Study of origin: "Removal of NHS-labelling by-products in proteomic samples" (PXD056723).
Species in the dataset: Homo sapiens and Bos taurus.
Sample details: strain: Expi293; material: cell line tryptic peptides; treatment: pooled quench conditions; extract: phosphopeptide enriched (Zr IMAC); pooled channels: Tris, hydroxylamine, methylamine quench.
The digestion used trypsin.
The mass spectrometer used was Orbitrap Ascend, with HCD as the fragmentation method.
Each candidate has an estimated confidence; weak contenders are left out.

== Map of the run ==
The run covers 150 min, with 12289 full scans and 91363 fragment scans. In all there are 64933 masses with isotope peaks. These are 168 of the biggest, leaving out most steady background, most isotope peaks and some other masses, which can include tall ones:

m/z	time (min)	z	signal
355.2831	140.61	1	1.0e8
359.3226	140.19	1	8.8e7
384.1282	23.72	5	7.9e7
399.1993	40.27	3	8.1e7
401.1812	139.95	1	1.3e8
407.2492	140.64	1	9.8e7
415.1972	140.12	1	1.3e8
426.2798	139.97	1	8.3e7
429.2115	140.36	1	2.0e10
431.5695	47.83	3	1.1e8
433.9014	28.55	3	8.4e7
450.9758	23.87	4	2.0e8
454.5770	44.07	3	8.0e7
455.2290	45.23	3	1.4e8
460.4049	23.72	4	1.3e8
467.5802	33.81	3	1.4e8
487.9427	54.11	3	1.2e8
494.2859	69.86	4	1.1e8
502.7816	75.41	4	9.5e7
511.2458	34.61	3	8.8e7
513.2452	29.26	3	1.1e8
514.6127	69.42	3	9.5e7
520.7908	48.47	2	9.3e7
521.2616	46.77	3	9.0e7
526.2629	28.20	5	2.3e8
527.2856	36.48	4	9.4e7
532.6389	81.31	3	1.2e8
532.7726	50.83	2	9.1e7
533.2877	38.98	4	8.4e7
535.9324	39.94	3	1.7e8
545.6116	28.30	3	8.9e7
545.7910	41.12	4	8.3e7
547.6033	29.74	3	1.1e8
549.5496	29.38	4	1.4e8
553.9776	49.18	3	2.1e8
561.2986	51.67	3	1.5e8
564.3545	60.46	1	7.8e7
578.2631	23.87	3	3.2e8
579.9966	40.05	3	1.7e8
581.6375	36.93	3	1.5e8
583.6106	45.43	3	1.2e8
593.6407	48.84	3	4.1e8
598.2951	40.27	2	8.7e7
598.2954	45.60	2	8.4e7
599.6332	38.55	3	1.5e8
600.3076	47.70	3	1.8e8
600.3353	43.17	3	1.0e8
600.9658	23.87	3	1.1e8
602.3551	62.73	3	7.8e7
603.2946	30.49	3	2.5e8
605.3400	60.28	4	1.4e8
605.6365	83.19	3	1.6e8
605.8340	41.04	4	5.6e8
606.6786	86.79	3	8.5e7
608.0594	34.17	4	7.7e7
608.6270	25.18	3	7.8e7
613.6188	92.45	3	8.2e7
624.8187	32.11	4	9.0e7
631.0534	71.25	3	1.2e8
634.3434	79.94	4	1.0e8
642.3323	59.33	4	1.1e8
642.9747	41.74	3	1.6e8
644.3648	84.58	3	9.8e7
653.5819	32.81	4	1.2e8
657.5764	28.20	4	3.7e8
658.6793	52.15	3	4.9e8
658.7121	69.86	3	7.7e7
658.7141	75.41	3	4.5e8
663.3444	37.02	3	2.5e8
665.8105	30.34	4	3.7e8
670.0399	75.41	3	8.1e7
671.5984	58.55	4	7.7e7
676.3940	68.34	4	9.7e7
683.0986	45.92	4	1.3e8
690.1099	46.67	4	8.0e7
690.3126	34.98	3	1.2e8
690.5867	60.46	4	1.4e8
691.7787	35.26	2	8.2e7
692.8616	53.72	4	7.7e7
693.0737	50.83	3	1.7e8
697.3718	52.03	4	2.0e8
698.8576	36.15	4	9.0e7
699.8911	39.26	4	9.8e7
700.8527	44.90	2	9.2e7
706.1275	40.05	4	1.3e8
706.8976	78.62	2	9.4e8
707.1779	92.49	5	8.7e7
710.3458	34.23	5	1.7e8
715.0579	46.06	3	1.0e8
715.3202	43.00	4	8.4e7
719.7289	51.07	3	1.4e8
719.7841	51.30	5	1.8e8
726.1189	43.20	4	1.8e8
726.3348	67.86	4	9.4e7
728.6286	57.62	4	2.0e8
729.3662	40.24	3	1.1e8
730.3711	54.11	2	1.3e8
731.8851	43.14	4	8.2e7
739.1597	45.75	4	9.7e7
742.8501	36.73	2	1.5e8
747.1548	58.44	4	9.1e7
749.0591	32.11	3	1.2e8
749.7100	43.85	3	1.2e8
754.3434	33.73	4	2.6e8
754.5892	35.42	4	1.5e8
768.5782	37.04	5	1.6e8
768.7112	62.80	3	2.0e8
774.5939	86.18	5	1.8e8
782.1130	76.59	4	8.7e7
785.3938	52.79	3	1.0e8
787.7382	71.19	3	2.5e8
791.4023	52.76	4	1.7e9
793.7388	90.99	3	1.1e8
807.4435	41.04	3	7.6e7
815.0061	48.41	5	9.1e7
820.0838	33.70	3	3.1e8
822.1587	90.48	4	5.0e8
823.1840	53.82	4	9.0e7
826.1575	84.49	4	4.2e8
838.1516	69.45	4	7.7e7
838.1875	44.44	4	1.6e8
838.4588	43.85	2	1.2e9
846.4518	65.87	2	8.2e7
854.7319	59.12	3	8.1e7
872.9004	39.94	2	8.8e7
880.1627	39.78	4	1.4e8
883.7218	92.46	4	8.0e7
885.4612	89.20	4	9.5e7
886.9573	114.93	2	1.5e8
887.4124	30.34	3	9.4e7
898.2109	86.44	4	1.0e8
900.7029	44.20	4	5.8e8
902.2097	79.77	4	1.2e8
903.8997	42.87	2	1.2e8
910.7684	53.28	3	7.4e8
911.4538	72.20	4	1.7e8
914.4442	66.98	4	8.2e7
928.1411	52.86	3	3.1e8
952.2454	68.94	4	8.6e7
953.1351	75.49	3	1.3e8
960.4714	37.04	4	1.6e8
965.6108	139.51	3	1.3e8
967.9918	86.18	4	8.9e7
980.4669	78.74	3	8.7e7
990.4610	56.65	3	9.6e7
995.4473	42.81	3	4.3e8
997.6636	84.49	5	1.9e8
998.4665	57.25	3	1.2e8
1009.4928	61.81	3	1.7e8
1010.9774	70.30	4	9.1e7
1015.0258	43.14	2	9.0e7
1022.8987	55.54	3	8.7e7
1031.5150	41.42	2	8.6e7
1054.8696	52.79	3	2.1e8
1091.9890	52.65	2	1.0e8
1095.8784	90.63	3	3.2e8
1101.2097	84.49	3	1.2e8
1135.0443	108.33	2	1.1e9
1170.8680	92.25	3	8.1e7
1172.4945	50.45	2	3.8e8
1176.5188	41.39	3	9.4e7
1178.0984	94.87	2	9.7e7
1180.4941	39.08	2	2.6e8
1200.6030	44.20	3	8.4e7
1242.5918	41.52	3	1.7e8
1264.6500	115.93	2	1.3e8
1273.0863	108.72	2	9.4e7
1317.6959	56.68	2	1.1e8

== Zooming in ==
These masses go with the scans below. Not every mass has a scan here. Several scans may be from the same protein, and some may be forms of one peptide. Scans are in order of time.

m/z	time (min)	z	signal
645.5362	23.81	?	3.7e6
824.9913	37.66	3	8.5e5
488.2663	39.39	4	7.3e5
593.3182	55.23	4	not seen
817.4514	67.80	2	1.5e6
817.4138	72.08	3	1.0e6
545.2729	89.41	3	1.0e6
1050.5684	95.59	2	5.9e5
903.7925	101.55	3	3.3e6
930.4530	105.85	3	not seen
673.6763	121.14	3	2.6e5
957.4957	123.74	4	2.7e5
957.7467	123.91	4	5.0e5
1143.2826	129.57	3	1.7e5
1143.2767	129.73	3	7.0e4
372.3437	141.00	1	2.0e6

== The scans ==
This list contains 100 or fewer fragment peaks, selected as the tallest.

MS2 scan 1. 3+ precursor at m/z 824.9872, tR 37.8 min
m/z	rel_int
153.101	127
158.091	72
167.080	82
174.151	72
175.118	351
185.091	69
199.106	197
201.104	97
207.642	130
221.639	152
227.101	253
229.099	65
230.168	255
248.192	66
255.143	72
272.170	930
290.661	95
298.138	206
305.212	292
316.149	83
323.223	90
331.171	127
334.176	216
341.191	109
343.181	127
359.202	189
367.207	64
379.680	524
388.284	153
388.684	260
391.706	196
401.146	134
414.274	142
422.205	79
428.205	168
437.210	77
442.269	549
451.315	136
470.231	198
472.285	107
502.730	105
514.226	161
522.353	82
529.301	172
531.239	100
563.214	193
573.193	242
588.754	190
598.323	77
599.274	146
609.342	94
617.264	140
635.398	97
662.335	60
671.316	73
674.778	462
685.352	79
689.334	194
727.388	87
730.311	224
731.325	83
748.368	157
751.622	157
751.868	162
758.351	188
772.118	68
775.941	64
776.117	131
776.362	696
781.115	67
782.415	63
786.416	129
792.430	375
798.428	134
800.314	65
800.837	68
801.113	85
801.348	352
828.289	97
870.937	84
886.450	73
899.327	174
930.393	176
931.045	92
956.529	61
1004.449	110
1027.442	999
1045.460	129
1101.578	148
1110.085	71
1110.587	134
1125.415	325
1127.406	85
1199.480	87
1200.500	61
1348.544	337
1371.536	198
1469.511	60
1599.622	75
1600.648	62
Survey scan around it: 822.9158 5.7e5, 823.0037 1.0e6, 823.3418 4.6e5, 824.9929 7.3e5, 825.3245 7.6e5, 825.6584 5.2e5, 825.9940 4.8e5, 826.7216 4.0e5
What each peak is: 175.12 is y1 +R | 272.17 is y2 +P | 828.29 is y6 | 899.33 is y7 +A | 1125.42 is y9 +PE | 563.21 is y9²⁺ | 1469.51 is y13 | 442.27 is b1 +(+304.21)-H | 221.64 is b1²⁺ | 529.30 is b2 +S | 689.33 is b3 +C(+57.02) | 776.36 is b4 +S | 388.68 is b4²⁺ | 437.21 is b5²⁺ +P | 1004.45 is b6 +M | 502.73 is b6²⁺ | 531.24 is b7²⁺ +G | 588.75 is b8²⁺ +D | 617.26 is b9²⁺ +G | 1348.54 is b10 +D | 674.78 is b10²⁺ | 158.09 is y1-NH3 | 255.14 is y2-NH3 | 341.19 is y3-H3PO4 | 470.23 is y4-H3PO4 | 599.27 is y5-H3PO4 | 730.31 is y6-H3PO4 | 801.35 is y7-H3PO4 | 930.39 is y8-H3PO4 | 1027.44 is y9-H3PO4 | 514.23 is y9-H3PO4²⁺ | 1199.48 is y11-H3PO4 | 1371.54 is y13-H3PO4 | 1599.62 is y15-H3PO4 | 800.31 is y15-H3PO4²⁺ | 671.32 is b3-H2O | 758.35 is b4-H2O | 379.68 is b4-H2O²⁺ | 428.21 is b5-H2O²⁺ | 414.27 is a1 | 748.37 is a4 | 167.08 is internal SP-H2O | 185.09 is internal SP | 199.11 is internal PE-CO | 201.10 is internal PM-CO | 227.10 is internal PE | 229.10 is internal PM | 298.14 is internal PEA | 401.15 is internal PMGD | 573.19 is internal PMGDGD | 305.21 is intact tag
Match: (+304.21)-HSC(+57.02)SPMGDGDPEAMEES(+79.97)PR
Confidence in the match: 99%
From: Ubiquitin carboxyl-terminal hydrolase 36 (USP36, Q9P275)

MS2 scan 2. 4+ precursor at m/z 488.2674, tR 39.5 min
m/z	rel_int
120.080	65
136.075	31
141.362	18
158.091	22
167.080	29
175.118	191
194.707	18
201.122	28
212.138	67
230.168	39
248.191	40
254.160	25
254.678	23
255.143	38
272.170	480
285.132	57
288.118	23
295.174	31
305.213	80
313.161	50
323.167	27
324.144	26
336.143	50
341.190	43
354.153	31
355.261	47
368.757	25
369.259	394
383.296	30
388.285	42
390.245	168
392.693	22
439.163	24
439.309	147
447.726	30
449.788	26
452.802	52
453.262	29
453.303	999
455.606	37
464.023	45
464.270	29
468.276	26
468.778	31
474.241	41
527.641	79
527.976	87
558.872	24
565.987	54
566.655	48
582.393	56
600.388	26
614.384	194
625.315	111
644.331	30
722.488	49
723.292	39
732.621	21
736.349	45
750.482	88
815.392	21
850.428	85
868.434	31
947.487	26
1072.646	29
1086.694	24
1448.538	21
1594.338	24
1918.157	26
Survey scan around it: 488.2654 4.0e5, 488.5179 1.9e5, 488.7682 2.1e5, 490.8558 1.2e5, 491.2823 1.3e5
What each peak is: 175.12 is y1 +R | 272.17 is y2 +P | 439.16 is y3 +S(+79.97) | 723.29 is y5 +HF | 369.26 is b1²⁺ +(+304.21)-K(+304.21) | 453.30 is b3²⁺ +PA | 614.38 is b6²⁺ +PPQ | 455.61 is b7³⁺ +H | 158.09 is y1-NH3 | 254.16 is y2-H2O | 255.14 is y2-NH3 | 341.19 is y3-H3PO4 | 625.32 is y5-H3PO4 | 313.16 is y5-H3PO4²⁺ | 850.43 is y7-H3PO4 | 474.24 is y8-H3PO4²⁺ | 285.13 is internal HF | 323.17 is internal PPQ | 120.08 is imm F | 305.21 is intact tag
Match: (+304.21)-K(+304.21)PAPPQHFS(+79.97)PR
Confidence in the match: 99%
From: Ubiquitin carboxyl-terminal hydrolase 36 (USP36, Q9P275)

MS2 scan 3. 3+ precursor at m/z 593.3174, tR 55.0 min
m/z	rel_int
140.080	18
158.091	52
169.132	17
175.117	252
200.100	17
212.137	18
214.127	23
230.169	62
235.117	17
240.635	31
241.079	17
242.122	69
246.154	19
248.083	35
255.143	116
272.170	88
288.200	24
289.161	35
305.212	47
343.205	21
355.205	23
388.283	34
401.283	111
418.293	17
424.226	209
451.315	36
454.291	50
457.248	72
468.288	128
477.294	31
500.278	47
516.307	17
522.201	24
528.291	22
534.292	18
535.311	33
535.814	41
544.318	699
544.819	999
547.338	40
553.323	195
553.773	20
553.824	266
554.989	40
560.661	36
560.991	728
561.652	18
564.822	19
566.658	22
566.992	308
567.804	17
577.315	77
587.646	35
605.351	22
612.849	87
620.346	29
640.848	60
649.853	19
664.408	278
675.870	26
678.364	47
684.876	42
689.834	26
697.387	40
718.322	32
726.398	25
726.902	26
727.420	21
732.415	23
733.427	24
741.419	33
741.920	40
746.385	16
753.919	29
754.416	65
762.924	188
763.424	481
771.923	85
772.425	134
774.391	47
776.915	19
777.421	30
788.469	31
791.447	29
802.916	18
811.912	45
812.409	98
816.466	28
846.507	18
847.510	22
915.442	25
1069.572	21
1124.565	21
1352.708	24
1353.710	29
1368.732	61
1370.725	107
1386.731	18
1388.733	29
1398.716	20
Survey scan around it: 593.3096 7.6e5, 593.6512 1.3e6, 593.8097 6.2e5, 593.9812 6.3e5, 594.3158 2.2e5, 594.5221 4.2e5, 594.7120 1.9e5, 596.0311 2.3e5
What each peak is: no ion series assigned
Match: none found

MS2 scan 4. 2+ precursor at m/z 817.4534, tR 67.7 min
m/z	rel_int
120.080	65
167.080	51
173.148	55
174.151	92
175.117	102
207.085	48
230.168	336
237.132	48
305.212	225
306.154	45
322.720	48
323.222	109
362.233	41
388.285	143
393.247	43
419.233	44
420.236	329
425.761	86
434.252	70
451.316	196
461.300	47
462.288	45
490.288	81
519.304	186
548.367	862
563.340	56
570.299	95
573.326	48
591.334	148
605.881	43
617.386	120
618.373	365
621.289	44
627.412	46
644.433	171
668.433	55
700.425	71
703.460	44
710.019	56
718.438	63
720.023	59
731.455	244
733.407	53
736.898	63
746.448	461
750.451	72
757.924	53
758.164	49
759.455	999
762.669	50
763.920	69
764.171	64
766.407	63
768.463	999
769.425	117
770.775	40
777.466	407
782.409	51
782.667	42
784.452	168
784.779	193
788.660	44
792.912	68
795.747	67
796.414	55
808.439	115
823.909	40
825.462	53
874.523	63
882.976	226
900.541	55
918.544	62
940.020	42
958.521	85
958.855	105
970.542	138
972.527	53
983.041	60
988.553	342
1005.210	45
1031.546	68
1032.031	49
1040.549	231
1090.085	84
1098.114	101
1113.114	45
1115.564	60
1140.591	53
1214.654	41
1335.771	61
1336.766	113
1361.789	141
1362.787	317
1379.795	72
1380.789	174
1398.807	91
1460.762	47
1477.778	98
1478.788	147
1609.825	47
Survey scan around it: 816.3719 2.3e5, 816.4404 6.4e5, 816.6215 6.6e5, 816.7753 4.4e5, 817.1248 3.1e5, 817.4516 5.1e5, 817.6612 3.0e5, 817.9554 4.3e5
What each peak is: 451.32 is y1 +K(+304.21) | 548.37 is y2 +P | 1214.65 is y8 | 420.24 is b1 +(+304.21)-D | 519.30 is b2 +V | 618.37 is b3 +V | 731.46 is b4 +L | 617.39 is y3-H3PO4 | 718.44 is y4-H3PO4 | 918.54 is y6-H3PO4 | 988.55 is b7-H3PO4 | 703.46 is a4 | 768.46 is prec-H3PO4²⁺ | 808.44 is prec-H2O²⁺ | 305.21 is intact tag
Match: (+304.21)-DVVLSTS(+79.97)PK(+304.21)
Confidence in the match: 90%
From: Ubiquitin carboxyl-terminal hydrolase 36 (USP36, Q9P275)

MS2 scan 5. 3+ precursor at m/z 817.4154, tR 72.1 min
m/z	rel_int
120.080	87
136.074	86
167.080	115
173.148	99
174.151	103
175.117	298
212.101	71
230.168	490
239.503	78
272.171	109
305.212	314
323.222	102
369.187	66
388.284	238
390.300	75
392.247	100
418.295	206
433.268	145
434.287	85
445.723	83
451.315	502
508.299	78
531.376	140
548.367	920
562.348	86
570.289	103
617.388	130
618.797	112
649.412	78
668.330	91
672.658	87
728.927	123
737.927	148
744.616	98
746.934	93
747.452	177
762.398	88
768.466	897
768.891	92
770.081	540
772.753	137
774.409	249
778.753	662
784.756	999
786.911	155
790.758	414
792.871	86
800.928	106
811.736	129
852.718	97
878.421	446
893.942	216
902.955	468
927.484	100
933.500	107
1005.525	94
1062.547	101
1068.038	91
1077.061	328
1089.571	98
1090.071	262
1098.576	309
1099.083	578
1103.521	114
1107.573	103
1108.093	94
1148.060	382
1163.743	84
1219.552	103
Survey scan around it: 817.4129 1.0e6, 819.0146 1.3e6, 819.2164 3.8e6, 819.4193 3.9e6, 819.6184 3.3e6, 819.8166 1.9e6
What each peak is: 451.32 is y1 +K(+304.21) | 548.37 is y2 +P | 786.91 is y11²⁺ | 433.27 is b1 +(+304.21)-Q | 878.42 is b5 | 618.80 is b8²⁺ +SRD | 668.33 is b9²⁺ +V | 774.41 is b11²⁺ +VL | 434.29 is y1-NH3 | 617.39 is y3-H3PO4 | 1098.58 is y7-NH3 | 737.93 is y11-H3PO4²⁺ | 1219.55 is b8-NH3 | 902.96 is b14-H3PO4²⁺ | 784.76 is prec-H3PO4³⁺ | 811.74 is prec-NH3³⁺ | 305.21 is intact tag
Match: (+304.21)-QGSWDSRDVVLSTS(+79.97)PK(+304.21)
Confidence in the match: 95%
From: Ubiquitin carboxyl-terminal hydrolase 36 (USP36, Q9P275)

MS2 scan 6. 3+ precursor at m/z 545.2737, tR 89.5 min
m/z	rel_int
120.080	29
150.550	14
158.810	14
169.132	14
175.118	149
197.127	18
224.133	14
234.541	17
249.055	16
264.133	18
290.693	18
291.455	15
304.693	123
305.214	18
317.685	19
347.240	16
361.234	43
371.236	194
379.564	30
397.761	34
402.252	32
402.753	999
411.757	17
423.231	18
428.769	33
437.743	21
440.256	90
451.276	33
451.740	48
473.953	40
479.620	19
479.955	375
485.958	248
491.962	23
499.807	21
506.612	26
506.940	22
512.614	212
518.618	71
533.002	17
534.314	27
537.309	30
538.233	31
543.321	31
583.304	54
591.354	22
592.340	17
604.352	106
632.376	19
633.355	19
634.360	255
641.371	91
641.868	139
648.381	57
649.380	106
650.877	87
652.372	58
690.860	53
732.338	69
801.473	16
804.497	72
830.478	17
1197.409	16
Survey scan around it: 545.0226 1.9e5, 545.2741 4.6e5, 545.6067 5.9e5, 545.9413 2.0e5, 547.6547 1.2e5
What each peak is: 175.12 is y1 +R | 371.24 is y3 +PV | 538.23 is y4 +S(+79.97) | 732.34 is y6 +PP | 304.69 is b2²⁺ +(+304.21)-FR | 361.23 is b3²⁺ +L | 451.74 is b4²⁺ +T(+79.97) | 440.26 is y4-H3PO4 | 537.31 is y5-H3PO4 | 634.36 is y6-H3PO4 | 317.69 is y6-H3PO4²⁺ | 591.35 is b2-NH3 | 804.50 is b4-H3PO4 | 402.75 is b4-H3PO4²⁺ | 451.28 is b5-H3PO4²⁺ | 499.81 is b6-H3PO4²⁺ | 583.30 is b7-H3PO4²⁺ | 512.61 is prec-H3PO4³⁺ | 169.13 is internal PV-CO | 197.13 is internal PV | 120.08 is imm F | 305.21 is intact tag
Match: (+304.21)-FRLT(+79.97)PPS(+79.97)PVR
Confidence in the match: 99%
From: Protein phosphatase 1 regulatory subunit 35 (PPP1R35, Q8TAP8)

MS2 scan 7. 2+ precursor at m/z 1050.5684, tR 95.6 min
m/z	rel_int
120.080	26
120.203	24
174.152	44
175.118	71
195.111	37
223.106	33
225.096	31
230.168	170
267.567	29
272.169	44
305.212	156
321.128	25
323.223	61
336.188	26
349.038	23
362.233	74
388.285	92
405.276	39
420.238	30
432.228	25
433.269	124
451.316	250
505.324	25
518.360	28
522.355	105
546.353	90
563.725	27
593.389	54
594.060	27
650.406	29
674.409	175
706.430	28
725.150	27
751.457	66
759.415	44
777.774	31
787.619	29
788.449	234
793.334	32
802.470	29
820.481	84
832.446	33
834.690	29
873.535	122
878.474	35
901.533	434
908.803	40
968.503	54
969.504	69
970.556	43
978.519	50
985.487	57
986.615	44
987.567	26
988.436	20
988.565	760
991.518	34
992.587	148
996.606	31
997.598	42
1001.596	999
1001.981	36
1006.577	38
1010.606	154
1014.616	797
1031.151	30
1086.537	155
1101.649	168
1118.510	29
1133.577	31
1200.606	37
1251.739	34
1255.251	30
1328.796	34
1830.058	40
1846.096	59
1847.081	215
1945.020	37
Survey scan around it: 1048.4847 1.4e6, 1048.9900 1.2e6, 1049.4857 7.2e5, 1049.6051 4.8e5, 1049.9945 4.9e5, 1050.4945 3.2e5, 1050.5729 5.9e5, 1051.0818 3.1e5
What each peak is: 451.32 is y1 +K(+304.21) | 522.36 is y2 +A | 593.39 is y3 +A | 650.41 is y4 +G | 751.46 is y5 +T | 1086.54 is y8 +PAS(+79.97) | 362.23 is b1 +(+304.21)-G | 433.27 is b2 +A | 546.35 is b3 +L | 674.41 is b4 +Q | 788.45 is b5 +N | 901.53 is b6 +I | 1014.62 is b7 +I | 505.32 is y2-NH3 | 820.48 is y6-H3PO4 | 988.57 is y8-H3PO4 | 1101.65 is y9-H3PO4 | 996.61 is b7-H2O | 997.60 is b7-NH3 | 405.28 is a2 | 518.36 is a3 | 873.54 is a6 | 986.62 is a7 | 1001.60 is prec-H3PO4²⁺ | 305.21 is intact tag
Match: (+304.21)-GALQNIIPAS(+79.97)TGAAK(+304.21)
Confidence in the match: 90%
From: Glyceraldehyde-3-phosphate dehydrogenase (GAPDH, P04406)

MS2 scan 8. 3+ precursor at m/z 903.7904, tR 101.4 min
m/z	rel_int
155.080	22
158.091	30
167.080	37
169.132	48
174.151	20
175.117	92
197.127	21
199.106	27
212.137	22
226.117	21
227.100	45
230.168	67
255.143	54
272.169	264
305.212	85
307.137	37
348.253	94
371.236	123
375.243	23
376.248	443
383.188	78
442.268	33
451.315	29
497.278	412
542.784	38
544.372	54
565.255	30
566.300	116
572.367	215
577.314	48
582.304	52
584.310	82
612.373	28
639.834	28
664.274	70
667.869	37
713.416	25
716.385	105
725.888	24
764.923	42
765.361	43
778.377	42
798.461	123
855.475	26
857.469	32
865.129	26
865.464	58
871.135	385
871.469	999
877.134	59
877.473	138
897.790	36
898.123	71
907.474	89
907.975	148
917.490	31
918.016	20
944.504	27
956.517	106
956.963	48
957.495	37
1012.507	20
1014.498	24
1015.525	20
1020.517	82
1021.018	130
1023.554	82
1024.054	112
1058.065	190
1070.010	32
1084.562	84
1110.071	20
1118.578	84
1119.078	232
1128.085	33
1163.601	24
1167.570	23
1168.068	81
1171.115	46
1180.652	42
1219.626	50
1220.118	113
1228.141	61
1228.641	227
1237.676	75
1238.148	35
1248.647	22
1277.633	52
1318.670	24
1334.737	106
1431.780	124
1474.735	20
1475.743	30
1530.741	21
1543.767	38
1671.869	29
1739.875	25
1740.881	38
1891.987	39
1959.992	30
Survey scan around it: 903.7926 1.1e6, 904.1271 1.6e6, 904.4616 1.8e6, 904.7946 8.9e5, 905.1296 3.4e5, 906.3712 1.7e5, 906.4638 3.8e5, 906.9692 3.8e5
What each peak is: 175.12 is y1 +R | 272.17 is y2 +P | 497.28 is y4 +PQ | 664.27 is y5 +S(+79.97) | 565.26 is y9²⁺ | 1167.57 is y21²⁺ | 376.25 is b1 +(+304.21)-A | 572.37 is b3 +PV | 798.46 is b5 +PE | 1180.65 is b9 | 1023.55 is b17²⁺ | 158.09 is y1-NH3 | 255.14 is y2-NH3 | 566.30 is y5-H3PO4 | 778.38 is y7-H3PO4 | 1318.67 is y12-H3PO4 | 716.39 is y13-H3PO4²⁺ | 907.47 is y17-H3PO4²⁺ | 1020.52 is y19-H3PO4²⁺ | 1058.07 is b18-H3PO4²⁺ | 348.25 is a1 | 544.37 is a3 | 871.14 is prec-H3PO4³⁺ | 897.79 is prec-H2O³⁺ | 898.12 is prec-NH3³⁺ | 155.08 is internal PG | 169.13 is internal PV-CO | 197.13 is internal PV | 199.11 is internal PE-CO | 226.12 is internal PQ | 227.10 is internal PE | 383.19 is internal PGLD | 305.21 is intact tag | 871.47 is prec-H3PO4³⁺+i | 907.98 is y17-H3PO4²⁺+i | 1021.02 is y19-H3PO4²⁺+i | 1024.05 is b17²⁺+i
Match: (+304.21)-APVPEPGLDLSLSPRPDS(+79.97)PQPR
Confidence in the match: 99%
From: Protein phosphatase 1 regulatory subunit 35 (PPP1R35, Q8TAP8)

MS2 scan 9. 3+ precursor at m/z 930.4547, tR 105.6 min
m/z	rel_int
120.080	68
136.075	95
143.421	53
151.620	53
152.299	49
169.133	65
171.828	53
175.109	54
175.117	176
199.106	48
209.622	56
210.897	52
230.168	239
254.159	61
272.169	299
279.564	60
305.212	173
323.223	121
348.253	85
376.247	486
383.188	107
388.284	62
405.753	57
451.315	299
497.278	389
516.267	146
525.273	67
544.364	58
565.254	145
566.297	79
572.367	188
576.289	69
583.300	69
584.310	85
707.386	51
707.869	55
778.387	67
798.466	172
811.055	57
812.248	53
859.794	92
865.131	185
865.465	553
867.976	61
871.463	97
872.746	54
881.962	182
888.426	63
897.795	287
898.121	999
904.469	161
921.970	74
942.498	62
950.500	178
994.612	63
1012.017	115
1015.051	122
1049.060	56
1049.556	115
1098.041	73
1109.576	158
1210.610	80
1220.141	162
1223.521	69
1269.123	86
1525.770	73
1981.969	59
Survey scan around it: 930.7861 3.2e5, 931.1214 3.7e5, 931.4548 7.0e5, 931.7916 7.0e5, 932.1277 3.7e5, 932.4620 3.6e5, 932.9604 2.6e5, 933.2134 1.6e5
Relative to scan 8, the neutral mass is about 79.99 Da heavier. The peaks in common include scan 8's b1, b3, b5, y1, y2, y4 and y9²⁺.
What each peak is: 175.12 is y1 +R | 272.17 is y2 +P | 497.28 is y4 +PQ | 565.25 is y9²⁺ | 376.25 is b1 +(+304.21)-A | 572.37 is b3 +PV | 798.47 is b5 +PE | 254.16 is y2-H2O | 566.30 is y5-H3PO4 | 516.27 is y9-H3PO4²⁺ | 1098.04 is b18-H3PO4²⁺ | 1210.61 is b20-H3PO4²⁺ | 348.25 is a1 | 897.80 is prec-H3PO4³⁺ | 383.19 is internal PGLD | 583.30 is internal PGLDLS | 305.21 is intact tag
Match: (+304.21)-APVPEPGLDLSLS(+79.97)PRPDS(+79.97)PQPR
Confidence in the match: 85%
Next best: (+304.21)-APVPEPGLDLS(+79.97)LSPRPDS(+79.97)PQPR [5%]
From: Protein phosphatase 1 regulatory subunit 35 (PPP1R35, Q8TAP8)

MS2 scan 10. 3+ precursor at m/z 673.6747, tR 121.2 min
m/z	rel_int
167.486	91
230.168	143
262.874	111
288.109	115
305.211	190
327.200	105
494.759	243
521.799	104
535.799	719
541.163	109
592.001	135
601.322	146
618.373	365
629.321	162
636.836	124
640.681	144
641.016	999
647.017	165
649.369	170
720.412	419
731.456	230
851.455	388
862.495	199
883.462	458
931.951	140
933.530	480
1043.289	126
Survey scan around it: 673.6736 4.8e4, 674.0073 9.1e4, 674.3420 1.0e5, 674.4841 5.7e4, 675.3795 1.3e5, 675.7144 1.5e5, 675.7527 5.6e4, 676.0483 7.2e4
What each peak is: 618.37 is b3 +(+304.21)-VVD | 731.46 is b4 +L | 862.50 is b5 +M | 933.53 is b6 +A | 535.80 is b7²⁺ +H | 601.32 is b8²⁺ +M | 636.84 is b9²⁺ +A | 720.41 is y4-H3PO4 | 851.46 is y5-H3PO4 | 494.76 is y6-H3PO4²⁺ | 641.02 is prec-H3PO4³⁺ | 305.21 is intact tag
Match: (+304.21)-VVDLMAHMAS(+79.97)K(+304.21)E
Confidence in the match: 99%
From: Glyceraldehyde-3-phosphate dehydrogenase (GAPDH, P04406)

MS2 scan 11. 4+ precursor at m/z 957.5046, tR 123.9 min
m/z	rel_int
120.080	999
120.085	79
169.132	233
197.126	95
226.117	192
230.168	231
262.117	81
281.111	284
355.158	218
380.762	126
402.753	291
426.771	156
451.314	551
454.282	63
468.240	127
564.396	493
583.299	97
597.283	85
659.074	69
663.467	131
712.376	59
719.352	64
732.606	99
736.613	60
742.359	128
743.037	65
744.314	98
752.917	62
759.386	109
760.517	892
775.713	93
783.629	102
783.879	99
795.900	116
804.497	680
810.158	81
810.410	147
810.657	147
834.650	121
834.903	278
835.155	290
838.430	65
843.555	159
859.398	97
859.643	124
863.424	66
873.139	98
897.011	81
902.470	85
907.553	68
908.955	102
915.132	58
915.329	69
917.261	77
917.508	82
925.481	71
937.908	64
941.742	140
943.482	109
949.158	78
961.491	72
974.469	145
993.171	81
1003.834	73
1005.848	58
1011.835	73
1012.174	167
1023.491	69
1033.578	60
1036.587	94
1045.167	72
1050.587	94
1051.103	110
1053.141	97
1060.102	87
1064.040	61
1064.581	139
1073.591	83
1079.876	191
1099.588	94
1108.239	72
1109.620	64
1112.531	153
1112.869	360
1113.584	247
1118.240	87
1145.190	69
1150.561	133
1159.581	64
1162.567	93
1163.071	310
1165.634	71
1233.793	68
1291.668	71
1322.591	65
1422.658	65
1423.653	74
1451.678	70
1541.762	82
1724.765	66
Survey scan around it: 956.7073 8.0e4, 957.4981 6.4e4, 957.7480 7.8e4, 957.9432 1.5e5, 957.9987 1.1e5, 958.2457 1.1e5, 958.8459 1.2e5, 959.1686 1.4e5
What each peak is: 451.31 is y1 +K(+304.21) | 564.40 is y2 +L | 663.47 is y3 +V | 760.52 is y4 +P | 380.76 is y4²⁺ | 907.55 is y5 +M(+15.99) | 454.28 is y5²⁺ | 1036.59 is y6 +E | 943.48 is y22³⁺ | 902.47 is b4 | 742.36 is b16³⁺ | 1162.57 is b17²⁺ +V | 843.56 is y5-CH4SO | 804.50 is b4-H3PO4 | 402.75 is b4-H3PO4²⁺ | 583.30 is b7-H3PO4²⁺ | 1064.04 is b16-H3PO4²⁺ | 1113.58 is b17-H3PO4²⁺ | 355.16 is internal EPQ | 468.24 is internal PQEL | 597.28 is internal PQELE | 744.31 is internal PQELEM(+15.99) | 120.08 is imm F
Match: (+304.21)-FRLT(+79.97)PPS(+79.97)PVRSEPQPAVPQELEM(+15.99)PVLK(+304.21)
Confidence in the match: 85%
Next best: something unlisted [15%]
From: Protein phosphatase 1 regulatory subunit 35 (PPP1R35, Q8TAP8)

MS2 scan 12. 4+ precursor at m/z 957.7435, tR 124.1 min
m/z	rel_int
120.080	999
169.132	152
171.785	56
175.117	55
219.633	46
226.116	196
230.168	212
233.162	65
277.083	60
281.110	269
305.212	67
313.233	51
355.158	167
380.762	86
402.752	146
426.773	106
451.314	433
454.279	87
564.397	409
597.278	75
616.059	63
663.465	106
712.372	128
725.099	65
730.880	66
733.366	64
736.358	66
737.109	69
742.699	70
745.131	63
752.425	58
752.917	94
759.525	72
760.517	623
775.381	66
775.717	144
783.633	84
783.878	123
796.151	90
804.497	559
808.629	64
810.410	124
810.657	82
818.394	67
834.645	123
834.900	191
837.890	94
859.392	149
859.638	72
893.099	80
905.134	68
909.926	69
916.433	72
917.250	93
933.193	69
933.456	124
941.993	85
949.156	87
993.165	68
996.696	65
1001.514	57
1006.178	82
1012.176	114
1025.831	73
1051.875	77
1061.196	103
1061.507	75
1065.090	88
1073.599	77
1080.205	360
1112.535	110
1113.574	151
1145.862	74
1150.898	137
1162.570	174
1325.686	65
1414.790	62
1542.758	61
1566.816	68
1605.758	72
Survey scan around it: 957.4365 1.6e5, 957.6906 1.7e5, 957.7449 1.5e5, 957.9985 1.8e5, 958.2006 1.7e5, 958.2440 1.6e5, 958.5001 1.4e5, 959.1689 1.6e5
What each peak is: 451.31 is y1 +K(+304.21) | 564.40 is y2 +L | 663.47 is y3 +V | 760.52 is y4 +P | 380.76 is y4²⁺ | 454.28 is y5²⁺ +M(+15.99) | 916.43 is b12²⁺ | 1162.57 is b17²⁺ | 775.38 is b17³⁺ | 804.50 is b4-H3PO4 | 402.75 is b4-H3PO4²⁺ | 1113.57 is b17-H3PO4²⁺ | 355.16 is internal EPQ | 597.28 is internal PQELE | 120.08 is imm F | 305.21 is intact tag | 775.72 is b17³⁺+i
Match: (+304.21)-FRLT(+79.97)PPS(+79.97)PVRSEPQPAVPQELEM(+15.99)PVLK(+304.21) picked at isotope +1
Confidence in the match: 75%
Next best: (+304.21)-FRLT(+79.97)PPSPVRS(+79.97)EPQPAVPQELEM(+15.99)PVLK(+304.21) picked at isotope +1 [10%]; something unlisted [15%]
From: Protein phosphatase 1 regulatory subunit 35 (PPP1R35, Q8TAP8)

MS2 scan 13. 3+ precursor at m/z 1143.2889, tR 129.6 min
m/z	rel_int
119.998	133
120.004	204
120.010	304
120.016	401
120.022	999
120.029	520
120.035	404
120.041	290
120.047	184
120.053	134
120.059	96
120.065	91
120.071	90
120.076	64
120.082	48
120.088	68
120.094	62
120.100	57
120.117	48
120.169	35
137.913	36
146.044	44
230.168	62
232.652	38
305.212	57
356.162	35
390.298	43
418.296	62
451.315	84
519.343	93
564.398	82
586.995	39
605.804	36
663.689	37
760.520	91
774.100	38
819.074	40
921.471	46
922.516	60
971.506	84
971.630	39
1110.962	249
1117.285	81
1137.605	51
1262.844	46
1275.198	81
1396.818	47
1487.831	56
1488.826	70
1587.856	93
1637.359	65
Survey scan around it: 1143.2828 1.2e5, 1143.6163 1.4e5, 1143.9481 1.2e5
Against scan 11, the neutral mass is about 399.14 Da lighter. Shared peaks include scan 11's y1, y2 and y4.
What each peak is: 451.32 is y1 +K(+304.21) | 564.40 is y2 +L | 760.52 is y4 +PV | 1487.83 is y10 | 418.30 is b1 +(+304.21)-L | 519.34 is b2 +T | 921.47 is b14²⁺ | 390.30 is a1 | 1137.61 is prec-NH3³⁺ | 305.21 is intact tag | 1488.83 is y10+i
Match: (+304.21)-LTPPS(+79.97)PVRSEPQPAVPQELEMPVLK(+304.21)
Confidence in the match: 70%
Next best: (+304.21)-LTPPSPVRS(+79.97)EPQPAVPQELEMPVLK(+304.21) [15%]
From: Protein phosphatase 1 regulatory subunit 35 (PPP1R35, Q8TAP8)

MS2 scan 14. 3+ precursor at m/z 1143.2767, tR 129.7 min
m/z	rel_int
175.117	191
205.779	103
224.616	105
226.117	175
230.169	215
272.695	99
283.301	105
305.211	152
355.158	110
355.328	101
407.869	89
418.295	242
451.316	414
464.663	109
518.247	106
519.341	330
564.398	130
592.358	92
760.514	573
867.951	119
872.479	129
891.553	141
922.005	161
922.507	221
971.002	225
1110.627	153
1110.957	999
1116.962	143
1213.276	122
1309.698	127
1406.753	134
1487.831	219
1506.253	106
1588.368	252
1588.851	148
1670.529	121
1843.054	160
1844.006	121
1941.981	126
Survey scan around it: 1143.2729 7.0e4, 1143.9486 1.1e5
Relative to scan 11, the neutral mass is about 399.18 Da lighter. Recurring here: scan 11's y1, y2 and y4.
What each peak is: 451.32 is y1 +K(+304.21) | 564.40 is y2 +L | 760.51 is y4 +PV | 891.55 is y5 +M | 1487.83 is y10 | 418.30 is b1 +(+304.21)-L | 519.34 is b2 +T | 971.00 is b15²⁺ | 872.48 is b14-H3PO4²⁺ | 1110.63 is prec-H3PO4³⁺ | 226.12 is internal PQ | 355.16 is internal EPQ | 305.21 is intact tag
Match: (+304.21)-LTPPS(+79.97)PVRSEPQPAVPQELEMPVLK(+304.21)
Confidence in the match: 75%
Next best: (+304.21)-LTPPSPVRS(+79.97)EPQPAVPQELEMPVLK(+304.21) [15%]
From: Protein phosphatase 1 regulatory subunit 35 (PPP1R35, Q8TAP8)

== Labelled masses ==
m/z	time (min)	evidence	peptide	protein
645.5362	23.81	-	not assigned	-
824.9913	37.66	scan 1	(+304.21)-HSC(+57.02)SPMGDGDPEAMEES(+79.97)PR	USP36
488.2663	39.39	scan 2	(+304.21)-K(+304.21)PAPPQHFS(+79.97)PR	USP36
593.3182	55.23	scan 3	not assigned	-
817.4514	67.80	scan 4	(+304.21)-DVVLSTS(+79.97)PK(+304.21)	USP36
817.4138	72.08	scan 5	(+304.21)-QGSWDSRDVVLSTS(+79.97)PK(+304.21)	USP36
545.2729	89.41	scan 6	(+304.21)-FRLT(+79.97)PPS(+79.97)PVR	PPP1R35
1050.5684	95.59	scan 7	(+304.21)-GALQNIIPAS(+79.97)TGAAK(+304.21)	GAPDH
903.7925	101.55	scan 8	(+304.21)-APVPEPGLDLSLSPRPDS(+79.97)PQPR	PPP1R35
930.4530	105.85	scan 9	(+304.21)-APVPEPGLDLSLS(+79.97)PRPDS(+79.97)PQPR (site uncertain)	PPP1R35
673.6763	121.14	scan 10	(+304.21)-VVDLMAHMAS(+79.97)K(+304.21)E	GAPDH
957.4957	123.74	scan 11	(+304.21)-FRLT(+79.97)PPS(+79.97)PVRSEPQPAVPQELEM(+15.99)PVLK(+304.21)	PPP1R35
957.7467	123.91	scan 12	(+304.21)-FRLT(+79.97)PPS(+79.97)PVRSEPQPAVPQELEM(+15.99)PVLK(+304.21) picked at isotope +1 (site uncertain)	PPP1R35
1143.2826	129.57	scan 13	(+304.21)-LTPPS(+79.97)PVRSEPQPAVPQELEMPVLK(+304.21) (site uncertain)	PPP1R35
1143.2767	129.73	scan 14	(+304.21)-LTPPS(+79.97)PVRSEPQPAVPQELEMPVLK(+304.21) (site uncertain)	PPP1R35
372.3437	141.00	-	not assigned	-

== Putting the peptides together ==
- Scans 1, 2, 4 and 5: 4 peptides of Ubiquitin carboxyl-terminal hydrolase 36 (USP36, Q9P275). These scans cover residues 538-548, 569-584 and 936-954 of its 1123 residues.
- Scans 6, 8, 9, 11, 12, 13 and 14: 4 peptides of Protein phosphatase 1 regulatory subunit 35 (PPP1R35, Q8TAP8). These scans cover residues 35-56 and 81-107 of its 253 residues.
- Scans 7 and 10: 2 peptides of Glyceraldehyde-3-phosphate dehydrogenase (GAPDH, P04406). These scans cover residues 201-215 and 324-335 of its 335 residues.